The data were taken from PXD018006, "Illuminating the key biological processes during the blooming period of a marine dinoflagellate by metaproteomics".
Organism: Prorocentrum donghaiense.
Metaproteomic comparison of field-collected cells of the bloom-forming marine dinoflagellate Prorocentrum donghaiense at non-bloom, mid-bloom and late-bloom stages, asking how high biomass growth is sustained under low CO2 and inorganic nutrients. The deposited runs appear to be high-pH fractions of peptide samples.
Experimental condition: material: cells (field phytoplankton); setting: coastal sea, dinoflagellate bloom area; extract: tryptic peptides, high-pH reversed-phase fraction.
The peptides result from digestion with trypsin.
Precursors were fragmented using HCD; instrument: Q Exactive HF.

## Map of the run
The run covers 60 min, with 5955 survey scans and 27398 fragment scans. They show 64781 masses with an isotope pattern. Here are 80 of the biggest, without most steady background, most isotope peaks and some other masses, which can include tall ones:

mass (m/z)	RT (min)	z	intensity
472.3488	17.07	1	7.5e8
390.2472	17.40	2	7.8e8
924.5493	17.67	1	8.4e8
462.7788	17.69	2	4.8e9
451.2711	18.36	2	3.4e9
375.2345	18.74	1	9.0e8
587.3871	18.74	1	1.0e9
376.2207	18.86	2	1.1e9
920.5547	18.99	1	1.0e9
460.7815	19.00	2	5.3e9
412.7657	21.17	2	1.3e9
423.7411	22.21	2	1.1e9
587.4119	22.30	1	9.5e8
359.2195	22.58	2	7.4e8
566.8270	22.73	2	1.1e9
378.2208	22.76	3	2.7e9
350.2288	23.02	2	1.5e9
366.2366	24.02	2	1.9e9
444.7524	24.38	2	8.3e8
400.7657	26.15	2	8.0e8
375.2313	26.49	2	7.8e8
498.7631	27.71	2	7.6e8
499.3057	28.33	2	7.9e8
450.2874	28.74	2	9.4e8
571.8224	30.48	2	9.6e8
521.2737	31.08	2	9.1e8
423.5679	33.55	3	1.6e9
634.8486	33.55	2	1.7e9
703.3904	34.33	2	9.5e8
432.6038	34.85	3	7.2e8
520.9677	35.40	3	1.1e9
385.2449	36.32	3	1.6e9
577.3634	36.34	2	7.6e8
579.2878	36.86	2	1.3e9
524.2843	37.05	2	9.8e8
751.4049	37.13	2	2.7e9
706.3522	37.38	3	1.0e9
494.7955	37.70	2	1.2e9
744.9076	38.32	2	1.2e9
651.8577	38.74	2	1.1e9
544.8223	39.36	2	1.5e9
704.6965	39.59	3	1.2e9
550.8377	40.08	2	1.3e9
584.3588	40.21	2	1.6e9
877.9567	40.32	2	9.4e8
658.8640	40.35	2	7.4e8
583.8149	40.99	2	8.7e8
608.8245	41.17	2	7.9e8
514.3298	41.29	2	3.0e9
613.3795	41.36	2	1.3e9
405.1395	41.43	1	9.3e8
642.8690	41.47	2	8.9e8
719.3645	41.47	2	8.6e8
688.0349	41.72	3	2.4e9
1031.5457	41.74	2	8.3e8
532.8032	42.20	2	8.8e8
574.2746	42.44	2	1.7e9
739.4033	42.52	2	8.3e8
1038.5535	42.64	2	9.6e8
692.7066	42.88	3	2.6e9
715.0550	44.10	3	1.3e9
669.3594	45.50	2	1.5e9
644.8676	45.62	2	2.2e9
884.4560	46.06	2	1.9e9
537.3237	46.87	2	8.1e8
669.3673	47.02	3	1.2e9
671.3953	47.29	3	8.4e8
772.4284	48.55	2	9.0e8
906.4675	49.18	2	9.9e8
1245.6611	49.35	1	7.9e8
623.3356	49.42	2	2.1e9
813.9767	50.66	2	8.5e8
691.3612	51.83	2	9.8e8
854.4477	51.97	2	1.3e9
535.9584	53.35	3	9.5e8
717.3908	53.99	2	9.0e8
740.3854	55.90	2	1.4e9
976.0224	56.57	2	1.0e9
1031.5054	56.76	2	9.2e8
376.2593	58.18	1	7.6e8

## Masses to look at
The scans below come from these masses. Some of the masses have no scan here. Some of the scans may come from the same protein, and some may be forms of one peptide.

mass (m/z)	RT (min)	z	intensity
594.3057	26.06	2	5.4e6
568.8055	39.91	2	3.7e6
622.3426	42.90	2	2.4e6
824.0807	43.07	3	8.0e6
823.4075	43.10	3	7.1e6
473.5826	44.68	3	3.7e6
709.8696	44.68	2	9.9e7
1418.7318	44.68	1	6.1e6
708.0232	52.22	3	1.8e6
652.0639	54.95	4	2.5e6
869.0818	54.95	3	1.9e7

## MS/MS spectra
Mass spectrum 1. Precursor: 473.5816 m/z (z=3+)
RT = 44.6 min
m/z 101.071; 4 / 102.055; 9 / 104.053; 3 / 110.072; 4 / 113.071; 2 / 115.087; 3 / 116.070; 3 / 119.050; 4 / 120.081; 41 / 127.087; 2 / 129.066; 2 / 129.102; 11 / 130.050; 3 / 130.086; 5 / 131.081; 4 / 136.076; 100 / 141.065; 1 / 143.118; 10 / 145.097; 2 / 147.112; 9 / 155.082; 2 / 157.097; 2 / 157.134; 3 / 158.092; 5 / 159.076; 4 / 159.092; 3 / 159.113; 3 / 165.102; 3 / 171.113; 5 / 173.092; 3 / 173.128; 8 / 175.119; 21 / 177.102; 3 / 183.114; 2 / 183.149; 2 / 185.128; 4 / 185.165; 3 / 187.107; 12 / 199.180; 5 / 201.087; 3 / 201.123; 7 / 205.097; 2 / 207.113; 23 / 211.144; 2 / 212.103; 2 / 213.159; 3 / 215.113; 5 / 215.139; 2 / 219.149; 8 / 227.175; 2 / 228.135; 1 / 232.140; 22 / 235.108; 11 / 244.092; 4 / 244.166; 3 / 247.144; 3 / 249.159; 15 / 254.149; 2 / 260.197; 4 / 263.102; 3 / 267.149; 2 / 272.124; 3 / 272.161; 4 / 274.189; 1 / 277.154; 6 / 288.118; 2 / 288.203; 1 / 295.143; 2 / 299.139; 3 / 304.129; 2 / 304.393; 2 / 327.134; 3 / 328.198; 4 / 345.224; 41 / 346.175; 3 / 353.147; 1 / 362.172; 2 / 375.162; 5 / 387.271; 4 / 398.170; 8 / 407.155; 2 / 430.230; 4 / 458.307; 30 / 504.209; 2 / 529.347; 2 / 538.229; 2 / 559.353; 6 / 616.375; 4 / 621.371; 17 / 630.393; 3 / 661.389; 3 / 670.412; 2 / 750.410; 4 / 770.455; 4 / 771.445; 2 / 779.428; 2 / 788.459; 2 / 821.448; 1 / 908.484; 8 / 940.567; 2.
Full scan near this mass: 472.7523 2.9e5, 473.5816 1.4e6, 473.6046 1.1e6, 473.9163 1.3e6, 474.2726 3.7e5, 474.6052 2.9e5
Interpreted peaks: y1 +R at 175.12; y2 +G at 232.14; y3 +I at 345.22; y4 +L at 458.31; y5 +Y at 621.37; y6 +E at 750.41; y7 +A at 821.45; y8 +S at 908.48; b2 +AY at 235.11; b3 +Y at 398.17; y1-NH3 at 158.09; y2-NH3 at 215.11; y3-NH3 at 328.20; a2 at 207.11; SA-CO internal at 131.08; SA-H2O internal at 141.07; IG-CO internal at 143.12; SA internal at 159.08; IG internal at 171.11; AE-CO internal at 173.09; LS-CO internal at 173.13; LS-H2O internal at 183.11; LI-CO internal at 199.18; AE internal at 201.09; LS internal at 201.12; LI internal at 227.18; YL-CO internal at 249.16; LSA-H2O internal at 254.15; LSA internal at 272.16; YL internal at 277.15; SAE internal at 288.12; YY-CO internal at 299.14; YY internal at 327.13; imm(E) at 102.06; imm(Y) at 136.08
Leading candidate: AYYLSAEYLIGR (confidence 99%)
Source protein: Alpha-1,4 glucan phosphorylase (PCOR1329_LOCUS20764, A0ABN9RHF7, Prorocentrum cordatum)

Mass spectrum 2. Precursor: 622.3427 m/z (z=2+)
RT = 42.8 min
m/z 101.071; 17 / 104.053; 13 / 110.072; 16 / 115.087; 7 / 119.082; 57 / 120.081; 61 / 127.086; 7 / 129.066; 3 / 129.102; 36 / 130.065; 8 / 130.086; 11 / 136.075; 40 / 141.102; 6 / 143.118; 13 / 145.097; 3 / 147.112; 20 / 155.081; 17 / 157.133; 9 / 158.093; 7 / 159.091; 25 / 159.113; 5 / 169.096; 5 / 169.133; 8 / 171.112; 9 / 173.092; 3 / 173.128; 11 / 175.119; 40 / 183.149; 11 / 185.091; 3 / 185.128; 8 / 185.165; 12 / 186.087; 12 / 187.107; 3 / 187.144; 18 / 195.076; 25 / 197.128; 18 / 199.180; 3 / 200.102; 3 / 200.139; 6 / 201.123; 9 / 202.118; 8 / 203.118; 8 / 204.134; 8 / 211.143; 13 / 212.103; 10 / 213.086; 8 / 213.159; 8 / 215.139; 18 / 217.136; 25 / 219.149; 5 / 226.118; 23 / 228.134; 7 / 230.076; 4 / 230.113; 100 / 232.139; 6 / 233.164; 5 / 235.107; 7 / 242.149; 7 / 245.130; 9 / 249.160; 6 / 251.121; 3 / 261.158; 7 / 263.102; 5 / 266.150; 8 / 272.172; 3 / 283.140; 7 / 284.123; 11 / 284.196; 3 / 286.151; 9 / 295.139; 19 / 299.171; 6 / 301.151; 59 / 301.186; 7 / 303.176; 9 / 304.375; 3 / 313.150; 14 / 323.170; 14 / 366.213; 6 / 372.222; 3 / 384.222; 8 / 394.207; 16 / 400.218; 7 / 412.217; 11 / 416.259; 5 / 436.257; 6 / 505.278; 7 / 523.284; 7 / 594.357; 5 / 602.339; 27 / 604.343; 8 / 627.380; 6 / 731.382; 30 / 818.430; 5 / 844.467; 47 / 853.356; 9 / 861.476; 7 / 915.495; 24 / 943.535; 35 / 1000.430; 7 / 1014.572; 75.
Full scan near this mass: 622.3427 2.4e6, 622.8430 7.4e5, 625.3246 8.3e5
Interpreted peaks: y1 +R at 175.12; y2 +Q at 303.18; y3 +L at 416.26; y4 +W at 602.34; y5 +E at 731.38; y6 +L at 844.47; y7 +V at 943.54; y8 +A at 1014.57; b2 +TQ at 230.11; b3 +A at 301.15; b4 +V at 400.22; y1-NH3 at 158.09; y2-NH3 at 286.15; b2-H2O at 212.10; b2-NH3 at 213.09; b3-H2O at 283.14; b3-NH3 at 284.12; a2 at 202.12; a4 at 372.22; AVL internal at 284.20; QAV internal at 299.17; imm(Q) at 101.07; imm(W) at 159.09
Leading candidate: TQAVLEWLQR (confidence 99%)
Source protein: Uncharacterized protein (PCOR1329_LOCUS52733, A0ABN9UYB2, Prorocentrum cordatum)

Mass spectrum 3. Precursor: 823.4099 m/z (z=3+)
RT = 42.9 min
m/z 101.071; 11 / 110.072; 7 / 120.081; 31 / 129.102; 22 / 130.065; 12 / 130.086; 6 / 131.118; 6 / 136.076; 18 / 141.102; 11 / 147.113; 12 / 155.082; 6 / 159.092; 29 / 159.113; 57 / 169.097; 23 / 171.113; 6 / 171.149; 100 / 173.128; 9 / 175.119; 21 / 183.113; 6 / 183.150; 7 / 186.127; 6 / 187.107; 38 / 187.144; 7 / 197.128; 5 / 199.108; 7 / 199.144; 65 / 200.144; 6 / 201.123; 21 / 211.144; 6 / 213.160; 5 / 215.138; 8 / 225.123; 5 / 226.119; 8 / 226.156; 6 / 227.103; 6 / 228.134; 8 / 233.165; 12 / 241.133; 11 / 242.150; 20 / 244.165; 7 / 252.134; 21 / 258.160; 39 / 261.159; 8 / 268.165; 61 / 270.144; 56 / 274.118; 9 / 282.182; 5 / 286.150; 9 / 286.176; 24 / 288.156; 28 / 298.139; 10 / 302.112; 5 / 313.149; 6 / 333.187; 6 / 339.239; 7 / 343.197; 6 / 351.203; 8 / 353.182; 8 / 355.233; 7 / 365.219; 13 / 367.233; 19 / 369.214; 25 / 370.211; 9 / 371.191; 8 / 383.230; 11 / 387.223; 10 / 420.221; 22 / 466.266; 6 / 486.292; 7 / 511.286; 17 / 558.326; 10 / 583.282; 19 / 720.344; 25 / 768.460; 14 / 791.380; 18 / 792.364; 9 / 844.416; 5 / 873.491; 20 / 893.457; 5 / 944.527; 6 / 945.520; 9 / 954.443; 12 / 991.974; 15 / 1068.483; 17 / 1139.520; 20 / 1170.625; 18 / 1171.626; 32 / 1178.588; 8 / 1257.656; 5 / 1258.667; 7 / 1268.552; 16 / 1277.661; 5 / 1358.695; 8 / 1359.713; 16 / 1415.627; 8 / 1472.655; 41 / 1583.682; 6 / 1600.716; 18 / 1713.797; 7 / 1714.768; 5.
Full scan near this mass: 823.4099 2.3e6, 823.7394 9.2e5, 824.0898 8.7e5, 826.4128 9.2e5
Interpreted peaks: y1 +R at 175.12; y3 +SA at 333.19; y4 +S at 420.22; y5 +Y at 583.28; y6 +H at 720.34; y7 +A at 791.38; y8 +Y at 954.44; y9 +N at 1068.48; y10 +A at 1139.52; y11 +E at 1268.55; y12 +F at 1415.63; y13 +G at 1472.66; y14 +Q at 1600.72; y15 +L at 1713.80; y18²⁺ +PAT at 991.97; b2 +VV at 199.14; b3 +S at 286.18; b5 +VT at 486.29; y14-NH3 at 1583.68; b3-H2O at 268.17; b4-H2O at 367.23; a2 at 171.15; TPA-H2O internal at 252.13; TPA internal at 270.14; SVT internal at 288.16; TLQ internal at 343.20; VTPA internal at 369.21; TPAT internal at 371.19; PATL internal at 383.23; VSVT internal at 387.22; PATLQ internal at 511.29; imm(Q) at 101.07; imm(H) at 110.07; imm(F) at 120.08; imm(Y) at 136.08
Leading candidate: VVSVTPATLQGFEANYAHYSSAR (confidence 99%)
Source protein: Mei2-like C-terminal RNA recognition motif domain-containing protein (PCOR1329_LOCUS50203, A0ABN9UNQ7, Prorocentrum cordatum)

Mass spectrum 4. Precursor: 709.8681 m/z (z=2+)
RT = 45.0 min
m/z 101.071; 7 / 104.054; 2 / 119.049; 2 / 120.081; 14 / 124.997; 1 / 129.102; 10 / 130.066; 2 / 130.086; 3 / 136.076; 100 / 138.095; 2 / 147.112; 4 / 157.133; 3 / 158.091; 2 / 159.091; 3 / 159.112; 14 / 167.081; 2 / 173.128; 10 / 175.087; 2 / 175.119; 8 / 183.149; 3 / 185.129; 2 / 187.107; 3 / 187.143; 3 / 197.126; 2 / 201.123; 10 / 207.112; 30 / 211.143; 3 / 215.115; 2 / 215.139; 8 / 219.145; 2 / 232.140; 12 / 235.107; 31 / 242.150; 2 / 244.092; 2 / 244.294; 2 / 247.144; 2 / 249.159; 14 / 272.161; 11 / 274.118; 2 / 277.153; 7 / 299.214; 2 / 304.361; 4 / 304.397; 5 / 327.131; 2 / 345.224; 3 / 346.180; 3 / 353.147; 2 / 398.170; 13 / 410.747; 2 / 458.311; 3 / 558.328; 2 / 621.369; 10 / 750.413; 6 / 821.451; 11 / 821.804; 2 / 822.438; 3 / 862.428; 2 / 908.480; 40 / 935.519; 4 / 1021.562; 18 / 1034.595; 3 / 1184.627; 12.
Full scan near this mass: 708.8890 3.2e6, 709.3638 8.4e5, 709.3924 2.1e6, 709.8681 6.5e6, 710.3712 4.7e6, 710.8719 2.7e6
The same neutral mass as scan 1, in a different charge state and at about the same time. The peaks in common include scan 1's y1, y2, y3, y4, y5, y6, y7 and y8.
Interpreted peaks: y1 +R at 175.12; y2 +G at 232.14; y3 +I at 345.22; y4 +L at 458.31; y5 +Y at 621.37; y6 +E at 750.41; y7 +A at 821.45; y8 +S at 908.48; y9 +L at 1021.56; y10 +Y at 1184.63; b2 +AY at 235.11; b3 +Y at 398.17; y1-NH3 at 158.09; y2-NH3 at 215.12; a2 at 207.11; LS-CO internal at 173.13; LS internal at 201.12; YL-CO internal at 249.16; LSA internal at 272.16; YL internal at 277.15; YY internal at 327.13; imm(Y) at 136.08
Leading candidate: AYYLSAEYLIGR (confidence 99%)
Source protein: Alpha-1,4 glucan phosphorylase (PCOR1329_LOCUS20764, A0ABN9RHF7, Prorocentrum cordatum)

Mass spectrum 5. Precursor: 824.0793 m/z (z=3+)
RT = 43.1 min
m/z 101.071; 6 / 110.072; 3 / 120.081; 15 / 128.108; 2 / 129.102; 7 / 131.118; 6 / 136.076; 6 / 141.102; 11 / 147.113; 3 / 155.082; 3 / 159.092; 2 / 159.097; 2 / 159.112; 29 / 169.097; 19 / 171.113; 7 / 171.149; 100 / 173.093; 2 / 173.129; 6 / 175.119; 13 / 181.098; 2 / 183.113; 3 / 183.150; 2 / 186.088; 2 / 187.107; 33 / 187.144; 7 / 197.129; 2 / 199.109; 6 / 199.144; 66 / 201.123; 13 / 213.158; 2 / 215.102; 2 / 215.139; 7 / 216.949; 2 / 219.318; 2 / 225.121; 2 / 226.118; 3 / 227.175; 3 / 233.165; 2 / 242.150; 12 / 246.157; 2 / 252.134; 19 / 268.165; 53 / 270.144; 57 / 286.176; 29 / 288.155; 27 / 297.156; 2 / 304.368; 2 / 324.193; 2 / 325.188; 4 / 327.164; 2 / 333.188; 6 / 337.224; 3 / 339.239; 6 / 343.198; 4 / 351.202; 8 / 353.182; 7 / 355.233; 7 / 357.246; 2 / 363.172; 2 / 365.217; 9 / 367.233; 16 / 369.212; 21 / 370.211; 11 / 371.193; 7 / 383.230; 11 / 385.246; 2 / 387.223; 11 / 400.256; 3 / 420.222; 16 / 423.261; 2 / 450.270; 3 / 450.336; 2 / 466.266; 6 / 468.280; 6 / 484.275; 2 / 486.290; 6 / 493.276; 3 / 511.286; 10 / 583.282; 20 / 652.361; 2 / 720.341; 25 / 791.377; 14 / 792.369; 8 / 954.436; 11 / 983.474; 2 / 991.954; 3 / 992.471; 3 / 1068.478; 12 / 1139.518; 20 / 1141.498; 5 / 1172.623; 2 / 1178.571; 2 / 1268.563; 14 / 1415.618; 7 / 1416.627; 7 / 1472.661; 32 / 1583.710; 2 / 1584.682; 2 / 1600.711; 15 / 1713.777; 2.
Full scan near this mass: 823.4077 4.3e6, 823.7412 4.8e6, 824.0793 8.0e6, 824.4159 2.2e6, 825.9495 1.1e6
Interpreted peaks: y1 +R at 175.12; y2 +A at 246.16; y3 +S at 333.19; y4 +S at 420.22; y5 +Y at 583.28; y6 +H at 720.34; y7 +A at 791.38; y8 +Y at 954.44; y9 +N at 1068.48; y10 +A at 1139.52; y11 +E at 1268.56; y12 +F at 1415.62; y13 +G at 1472.66; y14 +Q at 1600.71; y15 +L at 1713.78; y18²⁺ +PAT at 991.95; b2 +VV at 199.14; b3 +S at 286.18; b4 +V at 385.25; b5 +T at 486.29; b3-H2O at 268.17; b4-H2O at 367.23; b5-H2O at 468.28; a2 at 171.15; a4 at 357.25; PA-CO internal at 141.10; AT-H2O internal at 155.08; VS-CO internal at 159.11; PA internal at 169.10; TP-CO internal at 171.11; AT internal at 173.09; VT-CO internal at 173.13; TP-H2O internal at 181.10; VT-H2O internal at 183.11; QG internal at 186.09; VS internal at 187.11; TL-CO internal at 187.14; TL-H2O internal at 197.13; TP internal at 199.11; VT internal at 201.12; TL internal at 215.14; LQ internal at 242.15; TPA-H2O internal at 252.13; TPA internal at 270.14; SVT internal at 288.16; TLQ-H2O internal at 325.19; TLQ internal at 343.20; VTPA internal at 369.21; TPAT internal at 371.19; PATL internal at 383.23; VSVT internal at 387.22; PATLQ internal at 511.29; imm(Q) at 101.07; imm(H) at 110.07; imm(F) at 120.08; imm(Y) at 136.08; y12 M+1 at 1416.63
Leading candidate: VVSVTPATLQGFEANYAHYSSAR via the M+2 peak (confidence 99%)
Source protein: Mei2-like C-terminal RNA recognition motif domain-containing protein (PCOR1329_LOCUS50203, A0ABN9UNQ7, Prorocentrum cordatum)

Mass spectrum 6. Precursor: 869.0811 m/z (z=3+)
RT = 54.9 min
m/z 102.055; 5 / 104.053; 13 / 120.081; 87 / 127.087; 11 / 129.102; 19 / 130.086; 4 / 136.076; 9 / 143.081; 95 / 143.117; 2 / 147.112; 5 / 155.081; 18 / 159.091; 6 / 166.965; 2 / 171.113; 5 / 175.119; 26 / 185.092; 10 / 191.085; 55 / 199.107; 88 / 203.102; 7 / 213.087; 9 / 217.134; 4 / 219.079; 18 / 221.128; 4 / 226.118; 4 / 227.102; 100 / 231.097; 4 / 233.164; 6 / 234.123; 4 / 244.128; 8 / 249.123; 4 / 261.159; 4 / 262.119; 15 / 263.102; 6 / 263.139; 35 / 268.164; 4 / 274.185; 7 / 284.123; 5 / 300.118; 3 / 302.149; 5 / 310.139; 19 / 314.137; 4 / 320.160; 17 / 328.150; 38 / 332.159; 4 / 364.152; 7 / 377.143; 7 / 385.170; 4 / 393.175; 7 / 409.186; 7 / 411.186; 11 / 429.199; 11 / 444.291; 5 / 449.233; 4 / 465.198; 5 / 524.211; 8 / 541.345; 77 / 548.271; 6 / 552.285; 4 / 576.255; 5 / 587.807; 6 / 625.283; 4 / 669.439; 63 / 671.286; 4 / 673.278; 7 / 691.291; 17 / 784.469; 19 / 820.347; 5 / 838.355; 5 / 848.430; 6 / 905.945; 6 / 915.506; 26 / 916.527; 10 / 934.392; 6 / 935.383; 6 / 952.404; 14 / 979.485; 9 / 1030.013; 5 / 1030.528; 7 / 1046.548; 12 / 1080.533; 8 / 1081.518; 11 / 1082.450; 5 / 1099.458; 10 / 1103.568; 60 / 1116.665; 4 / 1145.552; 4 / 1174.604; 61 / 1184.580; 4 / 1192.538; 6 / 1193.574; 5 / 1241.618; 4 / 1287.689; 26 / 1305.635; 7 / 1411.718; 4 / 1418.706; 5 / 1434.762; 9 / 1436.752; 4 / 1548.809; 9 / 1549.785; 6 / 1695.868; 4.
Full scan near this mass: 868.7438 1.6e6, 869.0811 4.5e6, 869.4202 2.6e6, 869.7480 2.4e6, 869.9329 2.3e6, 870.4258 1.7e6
Interpreted peaks: y1 +R at 175.12; y2 +V at 274.19; y4 +GL at 444.29; y5 +P at 541.35; y6 +K at 669.44; y7 +D at 784.47; y8 +M at 915.51; y9 +M at 1046.55; y10 +G at 1103.57; y10²⁺ at 552.29; y11 +A at 1174.60; y11²⁺ at 587.81; y12 +L at 1287.69; y13 +F at 1434.76; y14 +N at 1548.81; y15 +F at 1695.87; y15²⁺ at 848.43; y16²⁺ +D at 905.95; y17²⁺ +F at 979.49; y18²⁺ +T at 1030.01; y19²⁺ +T at 1080.53; y21²⁺ +PE at 1193.57; b2 +SM at 219.08; y21-H2O²⁺ at 1184.58; a2 at 191.09; PG-CO internal at 127.09; GL-CO internal at 143.12; PG internal at 155.08; GL internal at 171.11; TT-H2O internal at 185.09; PE-CO internal at 199.11; TT internal at 203.10; ET-H2O internal at 213.09; TF-CO internal at 221.13; PE internal at 227.10; ET internal at 231.10; FL-CO internal at 233.16; FN-CO internal at 234.12; DK internal at 244.13; TF internal at 249.12; FL internal at 261.16; FN internal at 262.12; FD internal at 263.10; PGL internal at 268.16; PET-H2O internal at 310.14; PET internal at 328.15; TFD internal at 364.15; DFN internal at 377.14; FNF internal at 409.19; PETT internal at 429.20; TTFD internal at 465.20; FDFN internal at 524.21; PETTFD internal at 691.29; imm(E) at 102.06; imm(M) at 104.05; imm(F) at 120.08
Leading candidate: SMPETTFDFNFLAGMMDKPGLVR via the M+1 peak (confidence 99%)
Source protein: Uncharacterized protein (PCOR1329_LOCUS74737, A0ABN9XDW4, Prorocentrum cordatum)

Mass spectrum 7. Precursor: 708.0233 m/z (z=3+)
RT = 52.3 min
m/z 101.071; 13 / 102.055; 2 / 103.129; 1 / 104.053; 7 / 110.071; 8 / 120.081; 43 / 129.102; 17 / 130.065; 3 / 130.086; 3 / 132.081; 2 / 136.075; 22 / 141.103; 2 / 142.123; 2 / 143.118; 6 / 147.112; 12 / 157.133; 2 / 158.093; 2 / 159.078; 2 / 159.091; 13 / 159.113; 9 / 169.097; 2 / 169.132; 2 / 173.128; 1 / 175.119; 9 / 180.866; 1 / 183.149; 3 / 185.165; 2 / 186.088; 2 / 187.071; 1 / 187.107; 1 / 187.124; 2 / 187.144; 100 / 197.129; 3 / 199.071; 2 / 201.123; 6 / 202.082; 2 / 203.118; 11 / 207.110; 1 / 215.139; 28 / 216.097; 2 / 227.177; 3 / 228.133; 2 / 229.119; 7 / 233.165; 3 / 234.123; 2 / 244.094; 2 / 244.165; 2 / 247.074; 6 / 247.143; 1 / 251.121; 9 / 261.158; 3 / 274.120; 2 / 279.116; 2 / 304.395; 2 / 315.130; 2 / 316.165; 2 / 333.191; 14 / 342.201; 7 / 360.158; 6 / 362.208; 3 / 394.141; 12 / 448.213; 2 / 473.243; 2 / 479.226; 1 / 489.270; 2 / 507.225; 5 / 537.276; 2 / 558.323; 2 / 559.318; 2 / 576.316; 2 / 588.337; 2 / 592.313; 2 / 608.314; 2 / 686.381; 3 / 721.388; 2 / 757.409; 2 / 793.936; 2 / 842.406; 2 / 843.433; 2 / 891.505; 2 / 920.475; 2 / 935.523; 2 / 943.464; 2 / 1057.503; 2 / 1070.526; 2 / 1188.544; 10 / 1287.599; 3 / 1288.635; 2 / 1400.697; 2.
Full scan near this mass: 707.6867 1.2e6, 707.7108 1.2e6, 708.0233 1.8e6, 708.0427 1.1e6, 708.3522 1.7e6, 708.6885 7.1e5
Interpreted peaks: y1 +K at 147.11; y2 +W at 333.19; y3 +D at 448.21; y4 +K at 576.32; y6 +HE at 842.41; y7 +T at 943.46; y8 +N at 1057.50; y9 +M at 1188.54; y10 +V at 1287.60; y11 +L at 1400.70; y12²⁺ +L at 757.41; b2 +TL at 215.14; b3 +F at 362.21; y1-H2O at 129.10; y1-NH3 at 130.09; y2-NH3 at 316.17; y3-NH3²⁺ at 216.10; b2-H2O at 197.13; a2 at 187.14; DL-CO internal at 201.12; LL internal at 227.18; DL internal at 229.12; LF-CO internal at 233.17; MD internal at 247.07; FM-CO internal at 251.12; LF internal at 261.16; FM internal at 279.12; DLL internal at 342.20; MDL internal at 360.16; FMD internal at 394.14; MDLL internal at 473.24; LFMD internal at 507.23; imm(E) at 102.06; imm(M) at 104.05; imm(H) at 110.07; imm(F) at 120.08; imm(W) at 159.09
Leading candidate: TLFMDLLVMNTHEKDWK via the M+1 peak (confidence 99%)
Source protein: Uncharacterized protein (PCOR1329_LOCUS74737, A0ABN9XDW4, Prorocentrum cordatum)

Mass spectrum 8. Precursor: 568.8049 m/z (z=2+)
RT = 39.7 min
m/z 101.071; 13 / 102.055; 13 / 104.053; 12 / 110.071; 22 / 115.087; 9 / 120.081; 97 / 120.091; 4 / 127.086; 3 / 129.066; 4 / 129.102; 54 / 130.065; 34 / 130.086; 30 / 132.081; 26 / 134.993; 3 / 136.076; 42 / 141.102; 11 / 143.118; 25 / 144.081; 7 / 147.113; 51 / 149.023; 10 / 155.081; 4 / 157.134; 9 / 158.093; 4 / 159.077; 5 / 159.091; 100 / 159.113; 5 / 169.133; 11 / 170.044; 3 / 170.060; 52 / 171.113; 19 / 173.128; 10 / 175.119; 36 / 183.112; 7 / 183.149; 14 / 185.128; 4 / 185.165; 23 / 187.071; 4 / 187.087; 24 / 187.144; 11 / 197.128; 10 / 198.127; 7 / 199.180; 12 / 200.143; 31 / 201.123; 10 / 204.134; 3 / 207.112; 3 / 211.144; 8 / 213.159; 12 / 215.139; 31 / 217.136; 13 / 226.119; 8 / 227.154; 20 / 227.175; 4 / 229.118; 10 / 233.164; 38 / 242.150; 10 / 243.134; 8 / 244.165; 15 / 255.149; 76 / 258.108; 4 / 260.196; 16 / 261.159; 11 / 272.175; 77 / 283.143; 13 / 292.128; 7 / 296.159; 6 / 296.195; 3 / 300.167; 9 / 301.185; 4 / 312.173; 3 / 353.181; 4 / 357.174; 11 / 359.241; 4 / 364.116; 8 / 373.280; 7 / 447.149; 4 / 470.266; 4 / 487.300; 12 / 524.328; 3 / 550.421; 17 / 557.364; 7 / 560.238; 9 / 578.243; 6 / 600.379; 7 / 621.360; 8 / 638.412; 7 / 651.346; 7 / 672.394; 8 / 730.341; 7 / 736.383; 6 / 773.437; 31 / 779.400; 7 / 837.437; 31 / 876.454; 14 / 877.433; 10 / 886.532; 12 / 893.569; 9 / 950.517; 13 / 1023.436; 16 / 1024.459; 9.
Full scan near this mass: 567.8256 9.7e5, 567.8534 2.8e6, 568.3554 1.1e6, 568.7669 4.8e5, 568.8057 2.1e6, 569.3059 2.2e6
Interpreted peaks: y1 +K at 147.11; y2 +L at 260.20; y3 +L at 373.28; y5 +M[Oxidation]T at 621.36; y6 +D at 736.38; y7 +T at 837.44; y8 +L at 950.52; b2 +WL at 300.17; y1-H2O at 129.10; y1-NH3 at 130.09; y5-CH4SO at 557.36; y6-CH4SO at 672.39; y7-CH4SO at 773.44; a2 at 272.18; TDM[Oxidation] internal at 364.12; imm(M) at 104.05; imm(W) at 159.09
Leading candidate: WLTDM[Oxidation]TLLK (confidence 99%)
Source protein: Alpha-1,4 glucan phosphorylase (PCOR1329_LOCUS20764, A0ABN9RHF7, Prorocentrum cordatum)

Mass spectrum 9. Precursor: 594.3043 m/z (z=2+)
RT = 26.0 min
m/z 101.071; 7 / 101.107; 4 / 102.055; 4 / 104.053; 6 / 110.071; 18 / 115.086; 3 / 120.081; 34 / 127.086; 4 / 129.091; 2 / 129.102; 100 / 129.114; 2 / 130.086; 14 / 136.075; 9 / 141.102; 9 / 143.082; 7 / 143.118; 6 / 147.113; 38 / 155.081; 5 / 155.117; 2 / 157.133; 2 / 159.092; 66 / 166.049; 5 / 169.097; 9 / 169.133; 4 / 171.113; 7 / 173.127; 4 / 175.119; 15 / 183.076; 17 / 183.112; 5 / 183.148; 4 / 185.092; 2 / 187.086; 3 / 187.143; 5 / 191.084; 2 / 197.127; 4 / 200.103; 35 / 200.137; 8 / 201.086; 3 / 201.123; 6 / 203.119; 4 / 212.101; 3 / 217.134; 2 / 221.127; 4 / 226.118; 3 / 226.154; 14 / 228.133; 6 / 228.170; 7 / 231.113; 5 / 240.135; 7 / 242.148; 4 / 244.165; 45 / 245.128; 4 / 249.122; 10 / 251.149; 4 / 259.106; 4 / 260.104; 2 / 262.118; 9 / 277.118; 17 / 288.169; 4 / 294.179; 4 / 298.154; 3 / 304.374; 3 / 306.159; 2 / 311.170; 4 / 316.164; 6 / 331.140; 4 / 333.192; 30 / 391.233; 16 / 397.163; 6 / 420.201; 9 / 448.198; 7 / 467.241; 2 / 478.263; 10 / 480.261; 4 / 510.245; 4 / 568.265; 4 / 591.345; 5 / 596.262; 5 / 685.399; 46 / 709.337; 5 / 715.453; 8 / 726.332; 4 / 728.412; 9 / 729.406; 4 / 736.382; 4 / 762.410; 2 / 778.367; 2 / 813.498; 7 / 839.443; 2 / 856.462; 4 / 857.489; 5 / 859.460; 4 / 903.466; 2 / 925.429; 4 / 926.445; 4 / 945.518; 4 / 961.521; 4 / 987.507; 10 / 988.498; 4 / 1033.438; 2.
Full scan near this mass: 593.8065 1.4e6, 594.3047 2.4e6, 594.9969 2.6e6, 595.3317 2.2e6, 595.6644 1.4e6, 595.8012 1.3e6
Interpreted peaks: y1 +K at 147.11; y2 +P at 244.17; y3 +F at 391.23; y4 +S at 478.26; y5 +I at 591.35; y6 +H at 728.41; y7 +Q at 856.46; y8 +M at 987.51; b2 +AQ at 200.10; b3 +M at 331.14; b5 +QH at 596.26; b6 +I at 709.34; y1-H2O at 129.10; y1-NH3 at 130.09; y2-H2O at 226.15; y7-NH3 at 839.44; b2-NH3 at 183.08; b7-H2O at 778.37; b8-H2O at 925.43; a5 at 568.27; MQH internal at 397.16; MQHI internal at 510.25; imm(Q) at 101.07; imm(K) at 101.11; imm(M) at 104.05; imm(H) at 110.07; imm(F) at 120.08
Leading candidate: AQMQHISFPK via the M+1 peak (confidence 99%)
Source protein: 26S proteasome non-ATPase regulatory subunit 1 homolog (PCOR1329_LOCUS5850, A0ABN9PTM5, Prorocentrum cordatum)

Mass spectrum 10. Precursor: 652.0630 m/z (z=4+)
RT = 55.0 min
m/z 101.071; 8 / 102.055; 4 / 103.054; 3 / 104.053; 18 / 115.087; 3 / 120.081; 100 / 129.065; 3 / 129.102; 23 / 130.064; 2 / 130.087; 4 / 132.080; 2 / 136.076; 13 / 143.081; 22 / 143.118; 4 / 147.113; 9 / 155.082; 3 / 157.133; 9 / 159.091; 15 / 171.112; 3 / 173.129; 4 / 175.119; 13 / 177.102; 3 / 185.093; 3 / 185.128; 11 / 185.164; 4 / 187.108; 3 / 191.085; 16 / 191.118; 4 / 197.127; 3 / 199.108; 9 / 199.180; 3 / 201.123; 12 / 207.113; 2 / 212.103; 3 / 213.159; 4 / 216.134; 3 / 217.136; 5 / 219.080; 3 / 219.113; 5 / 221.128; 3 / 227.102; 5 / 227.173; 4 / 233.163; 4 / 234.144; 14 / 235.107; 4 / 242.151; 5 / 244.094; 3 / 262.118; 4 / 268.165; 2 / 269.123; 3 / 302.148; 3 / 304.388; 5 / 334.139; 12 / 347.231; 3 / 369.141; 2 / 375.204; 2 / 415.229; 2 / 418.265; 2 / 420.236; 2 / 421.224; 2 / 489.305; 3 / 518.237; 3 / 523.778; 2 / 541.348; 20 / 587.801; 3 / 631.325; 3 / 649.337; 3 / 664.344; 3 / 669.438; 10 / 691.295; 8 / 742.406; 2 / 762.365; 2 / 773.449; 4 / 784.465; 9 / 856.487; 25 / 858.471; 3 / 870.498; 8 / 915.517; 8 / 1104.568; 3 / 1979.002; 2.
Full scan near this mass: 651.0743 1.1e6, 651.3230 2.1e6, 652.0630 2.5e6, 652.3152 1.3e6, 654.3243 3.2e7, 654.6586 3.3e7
Interpreted peaks: y1 +R at 175.12; y5 at 541.35; y6 +K at 669.44; y7 +D at 784.47; y8 +M at 915.52; y9²⁺ +M at 523.78; y11²⁺ +AG at 587.80; b2 +SM at 219.08; a2 at 191.09; LAG internal at 242.15; PGL internal at 268.17; NFL internal at 375.20; PETTFD internal at 691.30; imm(E) at 102.06; imm(M) at 104.05; imm(F) at 120.08
Leading candidate: SMPETTFDFNFLAGMMDKPGLVR via the M+1 peak (confidence 85%)
Source protein: Uncharacterized protein (PCOR1329_LOCUS74737, A0ABN9XDW4, Prorocentrum cordatum)

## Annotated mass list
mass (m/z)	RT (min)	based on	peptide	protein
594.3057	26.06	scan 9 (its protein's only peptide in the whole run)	AQMQHISFPK via the M+1 peak	26S proteasome non-ATPase regulatory subunit 1 homolog (A0ABN9PTM5) (rests on one peptide)
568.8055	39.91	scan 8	WLTDM[Oxidation]TLLK	Alpha-1,4 glucan phosphorylase (A0ABN9RHF7)
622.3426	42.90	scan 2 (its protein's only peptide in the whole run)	TQAVLEWLQR	Uncharacterized protein (A0ABN9UYB2) (rests on one peptide)
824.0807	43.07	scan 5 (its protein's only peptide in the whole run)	VVSVTPATLQGFEANYAHYSSAR via the M+2 peak	Mei2-like C-terminal RNA recognition motif domain-containing protein (A0ABN9UNQ7) (rests on one peptide)
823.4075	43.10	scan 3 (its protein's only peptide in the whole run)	VVSVTPATLQGFEANYAHYSSAR	Mei2-like C-terminal RNA recognition motif domain-containing protein (A0ABN9UNQ7) (rests on one peptide)
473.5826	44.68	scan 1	AYYLSAEYLIGR	Alpha-1,4 glucan phosphorylase (A0ABN9RHF7)
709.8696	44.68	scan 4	AYYLSAEYLIGR	Alpha-1,4 glucan phosphorylase (A0ABN9RHF7)
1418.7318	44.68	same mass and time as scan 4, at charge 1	AYYLSAEYLIGR	Alpha-1,4 glucan phosphorylase (A0ABN9RHF7)
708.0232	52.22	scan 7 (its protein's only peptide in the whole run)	TLFMDLLVMNTHEKDWK via the M+1 peak	Uncharacterized protein (A0ABN9XDW4) (rests on one peptide)
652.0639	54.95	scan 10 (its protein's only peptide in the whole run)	SMPETTFDFNFLAGMMDKPGLVR via the M+1 peak	Uncharacterized protein (A0ABN9XDW4) (rests on one peptide)
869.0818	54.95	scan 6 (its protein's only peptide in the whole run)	SMPETTFDFNFLAGMMDKPGLVR via the M+1 peak	Uncharacterized protein (A0ABN9XDW4) (rests on one peptide)

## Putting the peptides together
- Scans 1, 4 and 8: 2 peptides of Alpha-1,4 glucan phosphorylase (PCOR1329_LOCUS20764, A0ABN9RHF7, Prorocentrum cordatum). These scans cover residues 104-115 and 511-519 of its 854 residues.
- Scans 6, 7 and 10: 2 peptides of Uncharacterized protein (PCOR1329_LOCUS74737, A0ABN9XDW4, Prorocentrum cordatum). These scans cover residues 1136-1158 and 1171-1187 of its 1218 residues.